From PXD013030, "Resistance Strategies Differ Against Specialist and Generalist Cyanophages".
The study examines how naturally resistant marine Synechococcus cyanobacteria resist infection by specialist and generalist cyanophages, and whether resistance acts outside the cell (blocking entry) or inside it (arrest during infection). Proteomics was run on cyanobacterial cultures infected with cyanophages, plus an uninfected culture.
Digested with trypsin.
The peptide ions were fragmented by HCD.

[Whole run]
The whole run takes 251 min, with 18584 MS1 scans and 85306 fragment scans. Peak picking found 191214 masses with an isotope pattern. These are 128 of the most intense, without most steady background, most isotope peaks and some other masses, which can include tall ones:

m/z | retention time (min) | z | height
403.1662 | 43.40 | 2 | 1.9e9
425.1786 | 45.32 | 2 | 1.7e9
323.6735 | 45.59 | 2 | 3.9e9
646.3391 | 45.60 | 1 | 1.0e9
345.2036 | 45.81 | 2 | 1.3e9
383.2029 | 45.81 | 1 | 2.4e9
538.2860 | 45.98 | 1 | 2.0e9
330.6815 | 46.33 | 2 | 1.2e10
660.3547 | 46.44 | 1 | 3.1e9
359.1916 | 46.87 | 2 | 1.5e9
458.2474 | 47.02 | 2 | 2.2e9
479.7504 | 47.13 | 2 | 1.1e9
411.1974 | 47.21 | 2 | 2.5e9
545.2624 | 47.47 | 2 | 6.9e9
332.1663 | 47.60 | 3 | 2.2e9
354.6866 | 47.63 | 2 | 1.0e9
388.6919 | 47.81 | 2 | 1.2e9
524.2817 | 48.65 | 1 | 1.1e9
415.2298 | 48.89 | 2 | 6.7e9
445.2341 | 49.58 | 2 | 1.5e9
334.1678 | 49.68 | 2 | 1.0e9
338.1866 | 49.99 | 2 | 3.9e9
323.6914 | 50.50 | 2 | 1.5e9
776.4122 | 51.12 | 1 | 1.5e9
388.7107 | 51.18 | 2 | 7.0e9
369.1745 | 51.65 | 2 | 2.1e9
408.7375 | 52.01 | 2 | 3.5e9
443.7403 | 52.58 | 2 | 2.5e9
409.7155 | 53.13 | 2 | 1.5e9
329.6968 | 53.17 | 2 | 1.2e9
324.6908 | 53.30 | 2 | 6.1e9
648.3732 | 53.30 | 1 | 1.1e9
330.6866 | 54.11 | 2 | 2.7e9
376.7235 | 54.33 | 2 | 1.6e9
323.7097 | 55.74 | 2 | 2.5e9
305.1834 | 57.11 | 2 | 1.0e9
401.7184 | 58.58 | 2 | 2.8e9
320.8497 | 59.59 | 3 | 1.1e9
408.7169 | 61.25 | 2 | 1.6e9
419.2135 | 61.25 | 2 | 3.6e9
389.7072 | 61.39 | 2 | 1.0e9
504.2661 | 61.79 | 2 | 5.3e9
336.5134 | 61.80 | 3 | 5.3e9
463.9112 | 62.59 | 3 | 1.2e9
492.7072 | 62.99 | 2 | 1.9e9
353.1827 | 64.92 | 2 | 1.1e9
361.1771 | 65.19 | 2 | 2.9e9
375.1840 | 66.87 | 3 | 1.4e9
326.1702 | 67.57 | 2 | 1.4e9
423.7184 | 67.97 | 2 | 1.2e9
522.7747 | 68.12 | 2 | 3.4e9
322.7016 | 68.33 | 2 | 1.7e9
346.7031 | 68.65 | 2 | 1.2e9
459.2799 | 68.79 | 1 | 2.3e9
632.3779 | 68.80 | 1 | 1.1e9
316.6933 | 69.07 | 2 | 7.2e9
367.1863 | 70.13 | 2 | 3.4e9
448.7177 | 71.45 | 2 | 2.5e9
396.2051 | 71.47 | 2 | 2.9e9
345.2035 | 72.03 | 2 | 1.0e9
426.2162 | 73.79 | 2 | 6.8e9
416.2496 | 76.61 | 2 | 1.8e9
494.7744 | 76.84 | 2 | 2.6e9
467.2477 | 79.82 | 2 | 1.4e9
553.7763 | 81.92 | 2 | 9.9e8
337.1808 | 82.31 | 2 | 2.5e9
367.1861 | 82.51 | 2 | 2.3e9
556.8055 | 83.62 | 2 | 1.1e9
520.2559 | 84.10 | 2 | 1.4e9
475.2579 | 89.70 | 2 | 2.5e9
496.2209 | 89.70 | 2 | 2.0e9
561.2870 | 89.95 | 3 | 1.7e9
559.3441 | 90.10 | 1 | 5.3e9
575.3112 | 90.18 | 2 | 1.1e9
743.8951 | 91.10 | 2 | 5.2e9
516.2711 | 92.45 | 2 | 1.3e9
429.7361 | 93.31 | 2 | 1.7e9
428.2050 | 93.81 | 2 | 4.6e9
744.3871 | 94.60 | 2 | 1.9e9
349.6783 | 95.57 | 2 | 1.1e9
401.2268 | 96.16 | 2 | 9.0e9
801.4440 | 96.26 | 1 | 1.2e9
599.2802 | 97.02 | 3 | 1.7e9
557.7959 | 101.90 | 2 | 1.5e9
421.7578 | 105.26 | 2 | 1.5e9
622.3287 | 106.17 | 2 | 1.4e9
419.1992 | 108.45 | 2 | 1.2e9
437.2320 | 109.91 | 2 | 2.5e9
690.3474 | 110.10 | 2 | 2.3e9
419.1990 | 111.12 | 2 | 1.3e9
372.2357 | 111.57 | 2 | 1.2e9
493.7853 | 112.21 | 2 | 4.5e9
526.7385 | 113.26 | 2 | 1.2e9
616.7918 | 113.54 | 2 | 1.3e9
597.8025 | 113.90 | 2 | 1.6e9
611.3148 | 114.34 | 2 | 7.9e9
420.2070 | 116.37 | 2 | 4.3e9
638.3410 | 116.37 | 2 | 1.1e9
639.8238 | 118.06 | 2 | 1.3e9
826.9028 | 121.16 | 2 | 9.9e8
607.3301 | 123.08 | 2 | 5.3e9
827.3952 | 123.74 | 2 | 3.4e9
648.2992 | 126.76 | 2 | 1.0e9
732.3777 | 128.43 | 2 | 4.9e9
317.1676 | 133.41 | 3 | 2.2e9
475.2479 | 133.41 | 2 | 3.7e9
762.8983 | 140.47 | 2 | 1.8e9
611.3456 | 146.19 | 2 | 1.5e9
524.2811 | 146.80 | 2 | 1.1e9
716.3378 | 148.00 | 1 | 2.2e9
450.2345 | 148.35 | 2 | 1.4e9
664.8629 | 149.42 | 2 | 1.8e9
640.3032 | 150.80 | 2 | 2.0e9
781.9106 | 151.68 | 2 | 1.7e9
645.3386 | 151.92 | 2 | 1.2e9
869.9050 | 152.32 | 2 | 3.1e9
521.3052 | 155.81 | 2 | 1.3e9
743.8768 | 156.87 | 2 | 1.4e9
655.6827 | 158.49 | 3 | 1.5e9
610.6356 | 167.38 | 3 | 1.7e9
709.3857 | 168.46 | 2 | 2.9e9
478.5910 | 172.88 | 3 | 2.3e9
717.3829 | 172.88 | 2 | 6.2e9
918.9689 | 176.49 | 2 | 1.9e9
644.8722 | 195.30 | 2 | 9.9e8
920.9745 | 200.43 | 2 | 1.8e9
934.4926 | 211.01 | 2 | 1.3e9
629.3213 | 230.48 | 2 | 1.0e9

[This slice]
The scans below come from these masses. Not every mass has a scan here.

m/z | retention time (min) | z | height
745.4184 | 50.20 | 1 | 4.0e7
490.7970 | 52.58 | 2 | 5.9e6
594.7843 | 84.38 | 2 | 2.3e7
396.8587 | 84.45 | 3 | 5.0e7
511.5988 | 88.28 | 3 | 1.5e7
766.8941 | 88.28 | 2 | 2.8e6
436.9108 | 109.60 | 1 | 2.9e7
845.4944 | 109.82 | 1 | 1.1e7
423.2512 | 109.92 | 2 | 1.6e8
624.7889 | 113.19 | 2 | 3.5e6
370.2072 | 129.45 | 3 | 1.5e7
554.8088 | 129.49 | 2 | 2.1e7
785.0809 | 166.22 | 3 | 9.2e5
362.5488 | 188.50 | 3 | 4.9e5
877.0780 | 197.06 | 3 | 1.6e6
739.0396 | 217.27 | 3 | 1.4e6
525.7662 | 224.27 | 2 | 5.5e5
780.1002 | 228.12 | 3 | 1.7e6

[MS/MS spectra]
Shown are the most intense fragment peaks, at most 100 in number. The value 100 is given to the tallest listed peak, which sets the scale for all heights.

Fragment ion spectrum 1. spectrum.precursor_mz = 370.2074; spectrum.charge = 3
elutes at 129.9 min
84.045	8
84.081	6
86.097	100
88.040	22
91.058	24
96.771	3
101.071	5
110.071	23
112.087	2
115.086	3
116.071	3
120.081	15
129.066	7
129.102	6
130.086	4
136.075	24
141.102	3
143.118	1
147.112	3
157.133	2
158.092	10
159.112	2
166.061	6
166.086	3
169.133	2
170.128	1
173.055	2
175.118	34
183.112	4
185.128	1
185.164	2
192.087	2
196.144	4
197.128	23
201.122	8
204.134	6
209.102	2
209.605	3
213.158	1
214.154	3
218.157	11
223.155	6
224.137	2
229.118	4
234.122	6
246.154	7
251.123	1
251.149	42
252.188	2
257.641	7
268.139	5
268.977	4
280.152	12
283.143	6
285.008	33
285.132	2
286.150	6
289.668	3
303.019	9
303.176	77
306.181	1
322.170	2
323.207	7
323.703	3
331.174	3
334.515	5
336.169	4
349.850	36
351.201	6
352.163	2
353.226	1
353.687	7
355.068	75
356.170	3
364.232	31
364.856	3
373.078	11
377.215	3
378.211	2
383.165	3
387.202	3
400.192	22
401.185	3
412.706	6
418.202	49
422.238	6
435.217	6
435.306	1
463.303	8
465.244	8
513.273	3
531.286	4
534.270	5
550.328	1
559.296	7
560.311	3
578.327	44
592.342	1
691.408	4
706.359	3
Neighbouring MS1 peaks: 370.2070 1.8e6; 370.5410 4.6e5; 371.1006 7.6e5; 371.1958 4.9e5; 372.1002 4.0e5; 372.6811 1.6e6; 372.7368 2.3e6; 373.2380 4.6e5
Peptide: LHLVDLDGAR
ID confidence: confident, 99%
Other contenders: none in contention
Peaks accounted for: 86.097: L/I immonium, 88.040: D immonium, 101.071: int GA-28, 110.071: H immonium, 112.087: R-17 immonium, 129.066: int GA, 158.092: y1-17, 173.055: int DG, 175.118: y1, 185.164: int LV-28, 201.122: int DL-28, 209.605: y4^2, 213.158: int LV, 223.155: a2, 229.118: int DL, 246.154: y2, 251.149: b2, 286.150: y3-17, 289.668: b5^2, 303.176: y3, 364.232: b3, 400.192: y4-18, 418.202: y4, 435.306: a4, 463.303: b4, 465.244: int HLVD, 513.273: y5-18, 531.286: y5, 550.328: a5, 560.311: b5-18, 578.327: b5, 691.408: b6

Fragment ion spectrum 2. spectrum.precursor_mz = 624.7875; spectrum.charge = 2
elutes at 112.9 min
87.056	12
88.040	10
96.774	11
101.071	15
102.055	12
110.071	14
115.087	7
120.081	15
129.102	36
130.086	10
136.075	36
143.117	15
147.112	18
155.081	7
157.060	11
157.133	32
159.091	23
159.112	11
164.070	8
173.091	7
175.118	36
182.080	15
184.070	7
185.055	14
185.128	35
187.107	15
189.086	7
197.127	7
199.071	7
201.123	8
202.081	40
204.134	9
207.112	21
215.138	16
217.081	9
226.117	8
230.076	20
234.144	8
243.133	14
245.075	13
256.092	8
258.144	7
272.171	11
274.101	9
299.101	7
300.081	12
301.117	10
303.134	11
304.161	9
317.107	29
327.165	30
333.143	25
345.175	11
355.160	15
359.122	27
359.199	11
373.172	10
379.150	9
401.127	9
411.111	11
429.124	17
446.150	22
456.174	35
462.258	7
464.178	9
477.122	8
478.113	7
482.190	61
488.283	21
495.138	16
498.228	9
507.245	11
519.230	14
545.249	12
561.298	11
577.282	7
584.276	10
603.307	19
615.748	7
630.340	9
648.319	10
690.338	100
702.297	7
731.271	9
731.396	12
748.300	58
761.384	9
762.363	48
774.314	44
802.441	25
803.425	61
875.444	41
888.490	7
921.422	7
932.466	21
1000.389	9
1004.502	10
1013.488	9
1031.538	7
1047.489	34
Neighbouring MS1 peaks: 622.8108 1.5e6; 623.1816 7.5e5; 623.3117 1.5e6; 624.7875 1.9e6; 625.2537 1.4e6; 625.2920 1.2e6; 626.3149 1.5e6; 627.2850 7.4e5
Peptide: SNDEISDAIER
ID confidence: confident, 99%
Other contenders: none in contention
Peaks accounted for: 87.056: N immonium, 88.040: D immonium, 102.055: E immonium, 175.118: y1, 184.070: b2-18, 185.055: b2-17, 202.081: b2, 256.092: int SDA-18, 274.101: int SDA, 299.101: b3-18, 300.081: b3-17, 304.161: y2, 317.107: b3, 429.124: b4-17, 446.150: b4, 488.283: y4, 603.307: y5, 690.338: y6, 803.425: y7, 932.466: y8, 1047.489: y9

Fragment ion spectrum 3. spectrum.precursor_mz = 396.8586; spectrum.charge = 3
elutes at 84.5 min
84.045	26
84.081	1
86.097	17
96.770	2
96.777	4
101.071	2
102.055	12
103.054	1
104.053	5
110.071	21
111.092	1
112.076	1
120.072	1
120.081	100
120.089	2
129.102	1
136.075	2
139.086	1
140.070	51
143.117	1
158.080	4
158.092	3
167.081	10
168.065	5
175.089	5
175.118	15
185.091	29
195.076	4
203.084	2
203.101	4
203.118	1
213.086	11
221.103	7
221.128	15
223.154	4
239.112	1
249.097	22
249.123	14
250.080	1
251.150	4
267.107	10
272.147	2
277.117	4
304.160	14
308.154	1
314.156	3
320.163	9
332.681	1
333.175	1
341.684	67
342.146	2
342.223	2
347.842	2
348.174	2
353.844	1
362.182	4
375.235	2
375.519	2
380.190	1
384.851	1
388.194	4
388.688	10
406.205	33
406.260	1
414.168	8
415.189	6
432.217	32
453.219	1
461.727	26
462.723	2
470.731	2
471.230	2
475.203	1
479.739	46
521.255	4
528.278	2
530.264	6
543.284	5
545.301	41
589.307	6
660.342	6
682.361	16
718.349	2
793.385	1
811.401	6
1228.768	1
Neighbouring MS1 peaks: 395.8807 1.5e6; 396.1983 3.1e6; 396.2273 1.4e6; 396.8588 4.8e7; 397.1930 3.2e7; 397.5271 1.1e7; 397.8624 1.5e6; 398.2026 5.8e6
Peptide: ETFEHLQER
ID confidence: confident, 99%
Other contenders: none in contention
Peaks accounted for: 84.045: E-18 immonium, 86.097: L/I immonium, 101.071: Q immonium, 102.055: a1, 110.071: H immonium, 120.081: F immonium, 158.092: y1-17, 175.118: y1, 203.101: a2, 213.086: b2-18, 221.128: int TF-28, 223.154: int HL-28, 239.112: int EH-28, 249.097: int EH-18, 249.123: int TF, 251.150: int HL, 267.107: int EH, 277.117: int FE, 304.160: y2, 320.163: y7^3, 332.681: y5-18^2, 341.684: y5^2, 353.844: y8^3, 362.182: int EHL-18, 380.190: int EHL, 406.205: y6^2, 415.189: y3-17, 432.217: y3, 470.731: y7-18^2, 471.230: y7-17^2, 479.739: y7^2, 521.255: y8-18^2, 528.278: y4-17, 530.264: y8^2, 545.301: y4, 682.361: y5, 793.385: y6-18, 811.401: y6

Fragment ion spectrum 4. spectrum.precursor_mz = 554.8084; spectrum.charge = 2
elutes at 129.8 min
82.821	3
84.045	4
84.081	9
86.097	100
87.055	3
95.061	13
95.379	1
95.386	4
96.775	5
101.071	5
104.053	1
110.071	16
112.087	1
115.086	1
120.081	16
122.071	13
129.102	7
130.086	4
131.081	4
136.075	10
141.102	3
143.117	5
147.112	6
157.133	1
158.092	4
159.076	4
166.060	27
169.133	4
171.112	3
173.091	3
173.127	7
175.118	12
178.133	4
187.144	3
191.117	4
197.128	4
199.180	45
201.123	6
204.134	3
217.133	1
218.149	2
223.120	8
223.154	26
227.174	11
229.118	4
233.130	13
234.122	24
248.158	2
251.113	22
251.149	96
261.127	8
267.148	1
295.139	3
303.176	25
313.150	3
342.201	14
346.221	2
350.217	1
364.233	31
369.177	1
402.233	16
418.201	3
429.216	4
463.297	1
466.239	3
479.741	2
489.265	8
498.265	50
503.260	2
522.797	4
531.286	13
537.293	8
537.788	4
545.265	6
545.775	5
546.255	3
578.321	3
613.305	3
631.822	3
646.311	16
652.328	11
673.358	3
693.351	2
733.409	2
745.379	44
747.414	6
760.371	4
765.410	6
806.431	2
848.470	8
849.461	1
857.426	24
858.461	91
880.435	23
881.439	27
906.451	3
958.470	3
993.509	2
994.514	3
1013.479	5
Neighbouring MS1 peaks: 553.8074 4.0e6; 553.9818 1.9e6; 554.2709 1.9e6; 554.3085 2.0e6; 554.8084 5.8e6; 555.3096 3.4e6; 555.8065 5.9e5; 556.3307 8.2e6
The same neutral mass as scan 1, in a different charge state and at about the same time. Shared peaks include scan 1's b2, b3, b4, b5, y1, y3, y4 and y5.
Peptide: LHLVDLDGAR
ID confidence: confident, 99%
Other contenders: none in contention
Peaks accounted for: 86.097: L/I immonium, 110.071: H immonium, 112.087: R-17 immonium, 158.092: y1-17, 175.118: y1, 201.123: int DL-28, 223.154: a2, 229.118: int DL, 251.149: b2, 303.176: y3, 346.221: b3-18, 350.217: int HLV, 364.233: b3, 418.201: y4, 463.297: b4, 489.265: y9-18^2, 498.265: y9^2, 531.286: y5, 578.321: b5, 646.311: y6, 745.379: y7, 806.431: b7, 858.461: y8
Apparently also in the isolation window: IIDIYSPSAK, charge 2, m/z 553.81; its peaks: 147.112: y1, 218.149: y2, 227.174: b2, 342.201: b3, 402.233: y4, 652.328: y6, 765.410: y7, 880.435: y8

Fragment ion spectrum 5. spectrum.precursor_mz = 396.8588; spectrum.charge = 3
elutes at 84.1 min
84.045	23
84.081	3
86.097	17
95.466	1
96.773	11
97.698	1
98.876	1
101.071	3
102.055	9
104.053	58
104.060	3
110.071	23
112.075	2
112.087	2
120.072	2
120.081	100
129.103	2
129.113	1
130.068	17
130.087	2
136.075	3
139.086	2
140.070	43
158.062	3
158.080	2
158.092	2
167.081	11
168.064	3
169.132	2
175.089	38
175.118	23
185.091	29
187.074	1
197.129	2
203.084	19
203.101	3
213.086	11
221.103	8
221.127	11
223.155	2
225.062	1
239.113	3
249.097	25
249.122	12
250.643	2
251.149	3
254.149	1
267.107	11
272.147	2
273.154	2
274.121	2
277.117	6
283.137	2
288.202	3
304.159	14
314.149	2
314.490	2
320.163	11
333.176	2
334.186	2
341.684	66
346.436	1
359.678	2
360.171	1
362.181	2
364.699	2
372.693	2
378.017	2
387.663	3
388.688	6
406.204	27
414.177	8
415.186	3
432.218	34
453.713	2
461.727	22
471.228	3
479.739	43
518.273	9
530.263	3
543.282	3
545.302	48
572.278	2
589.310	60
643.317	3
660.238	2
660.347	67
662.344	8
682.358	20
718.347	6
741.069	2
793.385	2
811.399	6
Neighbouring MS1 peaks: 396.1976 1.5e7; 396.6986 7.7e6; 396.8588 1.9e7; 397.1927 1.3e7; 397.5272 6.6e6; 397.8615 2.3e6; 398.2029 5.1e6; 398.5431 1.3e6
The same precursor as scan 3 and at about the same time. Recurring here: that scan's y4, y5, y5^2, y6, y6^2, y7^2, y7^3 and y8^2.
Peptide: ETFEHLQER
ID confidence: confident, 99%
Other contenders: none in contention
Peaks accounted for: 84.045: E-18 immonium, 86.097: L/I immonium, 101.071: Q immonium, 102.055: a1, 110.071: H immonium, 112.087: R-17 immonium, 120.081: F immonium, 129.113: R immonium, 158.092: y1-17, 175.118: y1, 203.101: a2, 213.086: b2-18, 221.127: int TF-28, 223.155: int HL-28, 239.113: int EH-28, 249.097: int EH-18, 249.122: int TF, 251.149: int HL, 267.107: int EH, 273.154: y4^2, 277.117: int FE, 304.159: y2, 320.163: y7^3, 341.684: y5^2, 406.204: y6^2, 414.177: int FEH, 432.218: y3, 471.228: y7-17^2, 479.739: y7^2, 530.263: y8^2, 545.302: y4, 682.358: y5, 793.385: y6-18, 811.399: y6

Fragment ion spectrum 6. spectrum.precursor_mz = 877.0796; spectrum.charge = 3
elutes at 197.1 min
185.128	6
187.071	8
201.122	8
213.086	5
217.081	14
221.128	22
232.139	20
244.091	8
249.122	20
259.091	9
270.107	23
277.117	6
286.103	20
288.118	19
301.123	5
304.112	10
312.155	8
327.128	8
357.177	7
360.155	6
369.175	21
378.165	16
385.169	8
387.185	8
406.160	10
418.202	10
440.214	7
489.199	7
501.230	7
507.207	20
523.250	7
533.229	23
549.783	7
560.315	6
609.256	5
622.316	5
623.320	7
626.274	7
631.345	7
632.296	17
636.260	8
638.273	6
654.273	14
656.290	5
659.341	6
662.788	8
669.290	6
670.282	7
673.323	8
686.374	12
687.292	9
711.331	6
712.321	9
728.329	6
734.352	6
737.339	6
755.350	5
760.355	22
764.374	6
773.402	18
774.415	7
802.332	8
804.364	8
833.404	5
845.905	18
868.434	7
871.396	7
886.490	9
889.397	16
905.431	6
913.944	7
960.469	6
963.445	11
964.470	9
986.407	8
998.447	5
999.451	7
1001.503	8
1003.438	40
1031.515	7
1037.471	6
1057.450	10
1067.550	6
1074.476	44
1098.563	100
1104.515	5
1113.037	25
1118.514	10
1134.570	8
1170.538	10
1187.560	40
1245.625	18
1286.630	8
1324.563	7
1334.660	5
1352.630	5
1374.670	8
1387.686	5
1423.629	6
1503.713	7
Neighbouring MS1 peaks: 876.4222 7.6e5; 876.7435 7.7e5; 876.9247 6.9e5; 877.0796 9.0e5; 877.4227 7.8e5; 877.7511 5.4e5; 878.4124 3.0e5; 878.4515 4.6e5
Peptide: DATVNWDPVDQTVLANEQVDADGR picked at isotope +1
ID confidence: confident, 99%
Other contenders: none in contention
Peaks accounted for: 187.071: b2, 232.139: y2, 244.091: int ADG, 270.107: b3-18, 288.118: b3, 312.155: int DPV, 357.177: int EQV, 369.175: b4-18, 387.185: b4, 418.202: y4, 440.214: int PVDQ, 501.230: b5, 533.229: y5, 632.296: y6, 669.290: b6-18, 670.282: b6-17, 760.355: y7, 802.332: b7, 889.397: y8, 905.431: y17-17^2, 913.944: y17^2, 986.407: y9-17, 998.447: b9, 999.451: b9 iso1, 1003.438: y9, 1057.450: y10-17, 1074.476: y10, 1170.538: y11-17, 1187.560: y11, 1286.630: y12, 1324.563: b12-18, 1387.686: y13

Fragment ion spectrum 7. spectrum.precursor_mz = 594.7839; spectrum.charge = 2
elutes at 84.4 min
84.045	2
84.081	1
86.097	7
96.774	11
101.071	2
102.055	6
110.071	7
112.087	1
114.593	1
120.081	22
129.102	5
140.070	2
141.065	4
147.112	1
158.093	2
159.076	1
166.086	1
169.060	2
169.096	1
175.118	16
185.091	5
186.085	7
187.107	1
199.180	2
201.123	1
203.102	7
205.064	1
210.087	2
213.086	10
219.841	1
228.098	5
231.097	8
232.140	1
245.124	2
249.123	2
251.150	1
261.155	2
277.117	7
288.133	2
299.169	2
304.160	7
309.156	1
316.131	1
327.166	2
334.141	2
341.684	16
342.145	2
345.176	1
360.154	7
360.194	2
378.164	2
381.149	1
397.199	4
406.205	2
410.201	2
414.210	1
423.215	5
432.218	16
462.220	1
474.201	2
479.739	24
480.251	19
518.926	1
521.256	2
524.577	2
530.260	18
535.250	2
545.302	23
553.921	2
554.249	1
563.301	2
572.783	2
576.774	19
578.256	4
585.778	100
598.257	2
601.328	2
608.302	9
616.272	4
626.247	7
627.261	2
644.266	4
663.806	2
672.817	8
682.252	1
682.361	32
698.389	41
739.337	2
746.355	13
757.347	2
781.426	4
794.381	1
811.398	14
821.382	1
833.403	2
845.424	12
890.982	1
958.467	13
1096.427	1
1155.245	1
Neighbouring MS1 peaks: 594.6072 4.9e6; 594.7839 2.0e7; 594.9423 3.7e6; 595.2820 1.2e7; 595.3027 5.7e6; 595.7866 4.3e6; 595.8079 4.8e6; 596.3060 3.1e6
The same neutral mass as scan 3, in a different charge state and at about the same time. The peaks in common include scan 3's y3, y4, y5, y5^2, y6, y6^2, y7^2 and y8^2.
Peptide: ETFEHLQER
ID confidence: confident, 99%
Other contenders: none in contention
Peaks accounted for: 84.045: E-18 immonium, 86.097: L/I immonium, 101.071: Q immonium, 102.055: a1, 110.071: H immonium, 112.087: R-17 immonium, 120.081: F immonium, 158.093: y1-17, 175.118: y1, 203.102: a2, 213.086: b2-18, 231.097: b2, 249.123: int TF, 251.150: int HL, 277.117: int FE, 304.160: y2, 341.684: y5^2, 360.154: b3-18, 378.164: b3, 397.199: y6-18^2, 406.205: y6^2, 414.210: y3-18, 432.218: y3, 479.739: y7^2, 521.256: y8-18^2, 530.260: y8^2, 545.302: y4, 585.778: p-18^2, 616.272: a5, 626.247: b5-18, 644.266: b5, 682.361: y5, 739.337: b6-18, 757.347: b6, 794.381: y6-17, 811.398: y6, 958.467: y7

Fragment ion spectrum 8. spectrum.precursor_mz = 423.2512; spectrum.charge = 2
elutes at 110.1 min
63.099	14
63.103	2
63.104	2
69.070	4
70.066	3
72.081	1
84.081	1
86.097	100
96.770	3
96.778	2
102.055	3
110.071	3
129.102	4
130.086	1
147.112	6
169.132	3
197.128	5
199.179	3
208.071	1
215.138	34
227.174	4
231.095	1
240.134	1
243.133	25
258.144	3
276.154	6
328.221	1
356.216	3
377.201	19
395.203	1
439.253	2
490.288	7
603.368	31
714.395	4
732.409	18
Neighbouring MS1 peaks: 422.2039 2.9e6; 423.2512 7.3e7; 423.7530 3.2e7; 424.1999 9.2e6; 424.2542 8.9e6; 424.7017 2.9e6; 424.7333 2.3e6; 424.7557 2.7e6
Peptide: IELITEK
ID confidence: confident, 99%
Other contenders: none in contention
Peaks accounted for: 84.081: K-17 immonium, 86.097: L/I immonium, 102.055: E immonium, 129.102: y1-18, 130.086: y1-17, 147.112: y1, 199.179: int LI-28, 215.138: a2, 227.174: int LI, 231.095: int TE, 243.133: b2, 258.144: y2-18, 276.154: y2, 328.221: a3, 356.216: b3, 377.201: y3, 490.288: y4, 603.368: y5, 714.395: y6-18, 732.409: y6

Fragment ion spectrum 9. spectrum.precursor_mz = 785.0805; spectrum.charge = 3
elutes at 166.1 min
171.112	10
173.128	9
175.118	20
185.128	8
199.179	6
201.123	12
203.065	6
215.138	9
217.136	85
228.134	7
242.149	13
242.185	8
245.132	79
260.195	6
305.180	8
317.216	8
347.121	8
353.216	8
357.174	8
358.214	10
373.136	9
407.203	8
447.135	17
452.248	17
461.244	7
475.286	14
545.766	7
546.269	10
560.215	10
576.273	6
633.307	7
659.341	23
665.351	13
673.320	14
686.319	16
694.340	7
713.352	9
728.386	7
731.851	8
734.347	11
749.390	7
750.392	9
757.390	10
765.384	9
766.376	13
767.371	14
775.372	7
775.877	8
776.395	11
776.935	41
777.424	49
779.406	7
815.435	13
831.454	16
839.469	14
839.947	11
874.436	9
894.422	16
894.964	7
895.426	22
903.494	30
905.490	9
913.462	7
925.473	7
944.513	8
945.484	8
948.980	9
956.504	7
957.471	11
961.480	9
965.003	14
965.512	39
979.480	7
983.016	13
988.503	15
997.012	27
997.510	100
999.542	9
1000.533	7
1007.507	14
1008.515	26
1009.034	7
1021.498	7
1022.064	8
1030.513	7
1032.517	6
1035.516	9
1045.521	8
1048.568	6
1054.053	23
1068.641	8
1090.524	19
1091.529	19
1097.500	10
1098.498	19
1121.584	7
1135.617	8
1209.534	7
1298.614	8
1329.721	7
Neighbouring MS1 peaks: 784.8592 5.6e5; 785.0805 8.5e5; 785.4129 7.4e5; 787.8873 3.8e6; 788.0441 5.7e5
Peptide: MIIPANVN(deam)HTNLEPM(ox)AIGIASK picked at isotope +2
ID confidence: unlikely, 25%
Other contenders: MIIPAN(deam)VNHTNLEPM(ox)AIGIASK picked at isotope +2 [unlikely, 20%]; MIIPANVNHTNLEPM(ox)AIGIASK picked at isotope +3 [unlikely, 5%]
Fragments explained for the first candidate: 201.123: y4-17^2, 217.136: a2, 242.149: int AIG, 245.132: b2, 305.180: y3, 357.174: int NLE, 358.214: b3, 452.248: y9^2, 475.286: y5, 749.390: y14^2, 903.494: y9, 913.462: y17^2, 948.980: y18^2, 988.503: y19-18^2, 997.510: y19^2, 1045.521: y20-17^2, 1054.053: y20^2

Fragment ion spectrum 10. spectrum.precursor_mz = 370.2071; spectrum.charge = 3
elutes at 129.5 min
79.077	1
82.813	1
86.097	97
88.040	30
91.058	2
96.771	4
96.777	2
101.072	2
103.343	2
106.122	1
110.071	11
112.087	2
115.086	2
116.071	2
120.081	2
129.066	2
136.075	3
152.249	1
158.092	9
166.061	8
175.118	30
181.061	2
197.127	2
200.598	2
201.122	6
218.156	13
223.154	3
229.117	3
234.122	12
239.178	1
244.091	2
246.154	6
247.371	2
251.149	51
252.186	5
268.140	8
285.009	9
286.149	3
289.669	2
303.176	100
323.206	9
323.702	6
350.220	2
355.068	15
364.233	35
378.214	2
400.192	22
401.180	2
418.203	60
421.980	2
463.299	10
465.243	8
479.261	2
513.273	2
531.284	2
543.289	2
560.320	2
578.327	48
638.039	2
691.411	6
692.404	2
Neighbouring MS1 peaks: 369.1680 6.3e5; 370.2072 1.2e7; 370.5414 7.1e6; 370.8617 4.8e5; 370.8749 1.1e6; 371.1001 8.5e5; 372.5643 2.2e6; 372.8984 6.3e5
Same precursor as scan 1 and at about the same time. The peaks in common include that scan's b5, b5^2, b6, y1, y2, y3, y4 and y5.
Peptide: LHLVDLDGAR
ID confidence: confident, 99%
Other contenders: none in contention
Peaks accounted for: 86.097: L/I immonium, 88.040: D immonium, 101.072: int GA-28, 110.071: H immonium, 112.087: R-17 immonium, 129.066: int GA, 158.092: y1-17, 175.118: y1, 200.598: y4-18^2, 201.122: int DL-28, 223.154: a2, 229.117: int DL, 244.091: int DGA, 246.154: y2, 251.149: b2, 286.149: y3-17, 289.669: b5^2, 303.176: y3, 364.233: b3, 400.192: y4-18, 401.180: y4-17, 418.203: y4, 463.299: b4, 465.243: int HLVD, 513.273: y5-18, 531.284: y5, 560.320: b5-18, 578.327: b5, 691.411: b6

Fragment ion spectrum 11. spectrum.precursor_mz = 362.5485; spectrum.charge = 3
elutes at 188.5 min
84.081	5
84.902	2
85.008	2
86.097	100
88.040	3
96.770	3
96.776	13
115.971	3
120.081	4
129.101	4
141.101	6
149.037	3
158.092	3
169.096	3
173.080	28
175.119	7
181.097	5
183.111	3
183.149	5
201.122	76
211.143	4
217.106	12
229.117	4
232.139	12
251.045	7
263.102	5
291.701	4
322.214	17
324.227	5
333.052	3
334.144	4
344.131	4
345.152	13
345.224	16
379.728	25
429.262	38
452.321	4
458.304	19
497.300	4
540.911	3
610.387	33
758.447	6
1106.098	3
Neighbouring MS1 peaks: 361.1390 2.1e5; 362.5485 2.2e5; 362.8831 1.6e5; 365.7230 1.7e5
Peptide: DLVDK(cam)LLGR
ID confidence: likely, 75%
Other contenders: none in contention
Peaks accounted for: 86.097: L/I immonium, 88.040: a1, 158.092: y1-17, 175.119: y1, 201.122: a2, 229.117: b2, 232.139: y2, 322.214: y5^2, 345.224: y3, 379.728: y6^2, 429.262: y7^2, 458.304: y4, 758.447: y6

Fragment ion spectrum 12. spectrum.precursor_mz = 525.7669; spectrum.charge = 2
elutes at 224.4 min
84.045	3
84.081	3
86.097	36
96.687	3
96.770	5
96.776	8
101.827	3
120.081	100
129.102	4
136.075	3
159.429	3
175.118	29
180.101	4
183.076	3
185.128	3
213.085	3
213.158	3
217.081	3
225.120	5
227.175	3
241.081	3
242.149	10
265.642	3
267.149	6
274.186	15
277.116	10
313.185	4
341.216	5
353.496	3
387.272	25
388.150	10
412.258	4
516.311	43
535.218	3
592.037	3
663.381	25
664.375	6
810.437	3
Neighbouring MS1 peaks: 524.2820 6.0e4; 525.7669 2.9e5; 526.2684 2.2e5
Peptide: (pyro)-QEFFELVR
ID confidence: confident, 99%
Other contenders: none in contention
Peaks accounted for: 84.045: a1, 86.097: L/I immonium, 120.081: F immonium, 175.118: y1, 213.085: a2, 213.158: int LV, 241.081: b2, 274.186: y2, 277.116: int EF, 387.272: y3, 388.150: b3, 516.311: y4, 535.218: b4, 663.381: y5

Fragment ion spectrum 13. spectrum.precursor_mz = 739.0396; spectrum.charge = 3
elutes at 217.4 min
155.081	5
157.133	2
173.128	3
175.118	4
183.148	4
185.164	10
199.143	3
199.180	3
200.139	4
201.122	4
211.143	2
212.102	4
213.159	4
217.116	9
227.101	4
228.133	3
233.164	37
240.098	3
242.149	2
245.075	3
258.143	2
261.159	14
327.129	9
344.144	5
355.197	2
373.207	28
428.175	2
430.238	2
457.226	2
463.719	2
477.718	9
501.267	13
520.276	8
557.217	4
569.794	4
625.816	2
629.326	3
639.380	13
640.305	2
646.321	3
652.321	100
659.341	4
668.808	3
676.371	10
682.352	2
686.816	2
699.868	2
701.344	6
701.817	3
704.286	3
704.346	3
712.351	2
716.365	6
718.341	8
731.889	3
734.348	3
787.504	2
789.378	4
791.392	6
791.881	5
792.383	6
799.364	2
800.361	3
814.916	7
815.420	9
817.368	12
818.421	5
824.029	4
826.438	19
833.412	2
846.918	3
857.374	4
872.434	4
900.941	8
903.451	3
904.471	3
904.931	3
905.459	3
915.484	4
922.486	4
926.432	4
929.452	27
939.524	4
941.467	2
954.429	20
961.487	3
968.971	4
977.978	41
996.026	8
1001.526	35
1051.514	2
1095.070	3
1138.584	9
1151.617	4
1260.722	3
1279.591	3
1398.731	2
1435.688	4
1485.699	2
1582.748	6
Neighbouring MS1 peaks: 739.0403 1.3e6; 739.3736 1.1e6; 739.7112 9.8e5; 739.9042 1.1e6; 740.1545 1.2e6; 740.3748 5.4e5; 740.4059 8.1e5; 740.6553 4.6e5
Peptide: unidentified

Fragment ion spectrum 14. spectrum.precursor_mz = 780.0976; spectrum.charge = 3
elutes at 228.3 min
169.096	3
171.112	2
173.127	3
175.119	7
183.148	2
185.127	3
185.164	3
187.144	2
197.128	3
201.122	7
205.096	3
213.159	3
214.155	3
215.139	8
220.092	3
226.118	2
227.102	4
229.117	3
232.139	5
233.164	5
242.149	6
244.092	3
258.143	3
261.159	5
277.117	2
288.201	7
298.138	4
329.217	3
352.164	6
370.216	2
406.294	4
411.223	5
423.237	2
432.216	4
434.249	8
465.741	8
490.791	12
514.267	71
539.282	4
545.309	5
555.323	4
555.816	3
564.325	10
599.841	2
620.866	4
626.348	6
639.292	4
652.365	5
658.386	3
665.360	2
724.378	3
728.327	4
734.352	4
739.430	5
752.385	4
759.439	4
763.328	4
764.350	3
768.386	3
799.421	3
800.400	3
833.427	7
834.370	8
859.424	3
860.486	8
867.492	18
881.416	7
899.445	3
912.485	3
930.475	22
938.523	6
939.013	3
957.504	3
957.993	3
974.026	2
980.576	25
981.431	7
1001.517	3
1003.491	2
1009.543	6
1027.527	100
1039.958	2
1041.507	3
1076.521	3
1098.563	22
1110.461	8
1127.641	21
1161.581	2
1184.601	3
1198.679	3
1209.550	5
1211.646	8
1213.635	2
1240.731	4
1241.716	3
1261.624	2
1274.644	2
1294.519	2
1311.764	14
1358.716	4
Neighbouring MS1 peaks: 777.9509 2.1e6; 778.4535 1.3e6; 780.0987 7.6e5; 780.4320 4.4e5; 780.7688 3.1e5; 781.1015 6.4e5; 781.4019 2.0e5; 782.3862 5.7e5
Peptide: KSLPEAIQIFLAPPSVEELEK
ID confidence: confident, 98%
Other contenders: none in contention
Peaks accounted for: 169.096: int AP, 173.127: int SL-28, 185.127: int AI, 201.122: int SL, 214.155: int IQ-28, 227.102: int PE, 229.117: int VE, 233.164: int IF-28, 242.149: int IQ, 258.143: y2-18, 261.159: int IF, 298.138: int PEA, 329.217: b3, 370.216: b7^2, 411.223: int LPEA, 434.249: b8^2, 465.741: y8^2, 490.791: b9^2, 514.267: y9^2, 539.282: int PEAIQ, 555.816: b10-17^2, 564.325: b10^2, 620.866: b11^2, 626.348: b6, 639.292: int PPSVEE, 652.365: int PEAIQI, 739.430: b7, 833.427: y7, 867.492: b8, 930.475: y8, 980.576: b9, 1027.527: y9, 1098.563: y10, 1127.641: b10, 1211.646: y11, 1240.731: b11, 1311.764: b12, 1358.716: y12

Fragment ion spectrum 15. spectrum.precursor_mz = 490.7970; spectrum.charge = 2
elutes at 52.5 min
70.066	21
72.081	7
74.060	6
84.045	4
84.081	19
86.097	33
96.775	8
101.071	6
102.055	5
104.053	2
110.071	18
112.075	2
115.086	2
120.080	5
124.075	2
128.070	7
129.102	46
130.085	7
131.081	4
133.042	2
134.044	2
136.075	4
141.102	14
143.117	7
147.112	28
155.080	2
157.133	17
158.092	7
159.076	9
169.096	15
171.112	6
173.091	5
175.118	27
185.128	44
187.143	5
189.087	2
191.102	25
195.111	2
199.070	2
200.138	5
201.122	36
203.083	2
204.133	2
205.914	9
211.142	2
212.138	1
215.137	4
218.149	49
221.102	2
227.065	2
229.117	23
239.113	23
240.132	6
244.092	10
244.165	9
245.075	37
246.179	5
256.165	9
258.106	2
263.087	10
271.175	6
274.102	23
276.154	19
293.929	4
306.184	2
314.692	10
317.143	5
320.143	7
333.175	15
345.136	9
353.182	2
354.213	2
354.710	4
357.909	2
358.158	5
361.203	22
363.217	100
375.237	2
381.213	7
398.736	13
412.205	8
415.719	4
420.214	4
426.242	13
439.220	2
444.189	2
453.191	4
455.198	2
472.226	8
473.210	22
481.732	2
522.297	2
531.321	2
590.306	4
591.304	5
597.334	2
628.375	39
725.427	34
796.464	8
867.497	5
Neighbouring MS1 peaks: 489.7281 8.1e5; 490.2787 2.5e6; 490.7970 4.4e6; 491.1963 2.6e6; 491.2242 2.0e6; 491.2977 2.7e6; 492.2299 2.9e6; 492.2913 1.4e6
Peptide: LAAPPAAK(cam)GK
ID confidence: likely, 70%
Other contenders: none in contention
Peaks accounted for: 70.066: P immonium, 84.081: K-17 immonium, 86.097: L/I immonium, 129.102: y1-18, 130.085: y1-17, 147.112: y1, 157.133: a2, 185.128: b2, 204.133: y2, 240.132: int AAP, 256.165: b3, 314.692: y6^2, 363.217: y7^2, 398.736: y8^2, 522.297: int PPAAK(cam), 531.321: y5, 628.375: y6, 725.427: y7, 796.464: y8, 867.497: y9

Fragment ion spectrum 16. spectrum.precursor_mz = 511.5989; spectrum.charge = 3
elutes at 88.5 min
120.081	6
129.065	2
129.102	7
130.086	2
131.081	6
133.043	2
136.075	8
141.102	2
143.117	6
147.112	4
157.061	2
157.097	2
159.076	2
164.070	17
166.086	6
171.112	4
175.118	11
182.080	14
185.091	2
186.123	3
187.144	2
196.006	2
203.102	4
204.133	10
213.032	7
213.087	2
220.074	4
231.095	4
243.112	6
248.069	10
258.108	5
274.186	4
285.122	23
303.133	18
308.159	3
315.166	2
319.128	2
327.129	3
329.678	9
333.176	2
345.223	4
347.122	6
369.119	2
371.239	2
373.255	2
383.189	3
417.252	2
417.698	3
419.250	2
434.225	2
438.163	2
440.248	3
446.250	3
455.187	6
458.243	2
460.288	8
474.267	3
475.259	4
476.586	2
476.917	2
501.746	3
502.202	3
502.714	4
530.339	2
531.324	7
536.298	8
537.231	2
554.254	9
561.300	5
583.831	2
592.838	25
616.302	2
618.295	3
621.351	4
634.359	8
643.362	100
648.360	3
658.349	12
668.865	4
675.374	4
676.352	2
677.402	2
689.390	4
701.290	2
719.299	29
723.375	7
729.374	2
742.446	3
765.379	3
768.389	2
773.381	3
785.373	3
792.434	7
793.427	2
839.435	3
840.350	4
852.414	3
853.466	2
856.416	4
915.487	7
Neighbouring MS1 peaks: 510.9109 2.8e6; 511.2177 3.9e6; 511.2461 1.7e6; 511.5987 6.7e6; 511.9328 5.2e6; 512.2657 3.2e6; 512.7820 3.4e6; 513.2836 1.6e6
Peptide: SC(cam)TLRPEGTASVVR
ID confidence: confident, 99%
Other contenders: none in contention
Peaks accounted for: 133.043: C(cam) immonium, 175.118: y1, 220.074: a2, 248.069: b2, 274.186: y2, 371.239: int TLR, 373.255: y3, 458.243: y9^2, 460.288: y4, 531.324: y5, 536.298: y10^2, 583.831: y11-18^2, 592.838: y11^2, 618.295: b5, 634.359: y12-18^2, 643.362: y12^2, 689.390: y7, 723.375: y13^2, 915.487: y9

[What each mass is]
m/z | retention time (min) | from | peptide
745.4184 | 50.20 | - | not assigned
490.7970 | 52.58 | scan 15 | LAAPPAAK(cam)GK (uncertain)
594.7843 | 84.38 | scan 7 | ETFEHLQER
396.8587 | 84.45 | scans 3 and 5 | ETFEHLQER
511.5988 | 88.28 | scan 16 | SC(cam)TLRPEGTASVVR
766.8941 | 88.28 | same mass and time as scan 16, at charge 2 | SC(cam)TLRPEGTASVVR
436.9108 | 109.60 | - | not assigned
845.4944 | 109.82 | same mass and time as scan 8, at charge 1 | IELITEK
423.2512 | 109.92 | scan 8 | IELITEK
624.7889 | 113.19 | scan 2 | SNDEISDAIER
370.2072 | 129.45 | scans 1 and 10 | LHLVDLDGAR
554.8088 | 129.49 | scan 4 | LHLVDLDGAR
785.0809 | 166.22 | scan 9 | MIIPANVN(deam)HTNLEPM(ox)AIGIASK picked at isotope +2 (only a guess)
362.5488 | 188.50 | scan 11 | DLVDK(cam)LLGR (uncertain)
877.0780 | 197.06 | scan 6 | DATVNWDPVDQTVLANEQVDADGR picked at isotope +1
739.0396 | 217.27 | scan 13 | not assigned
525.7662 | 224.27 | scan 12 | (pyro)-QEFFELVR
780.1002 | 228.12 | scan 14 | KSLPEAIQIFLAPPSVEELEK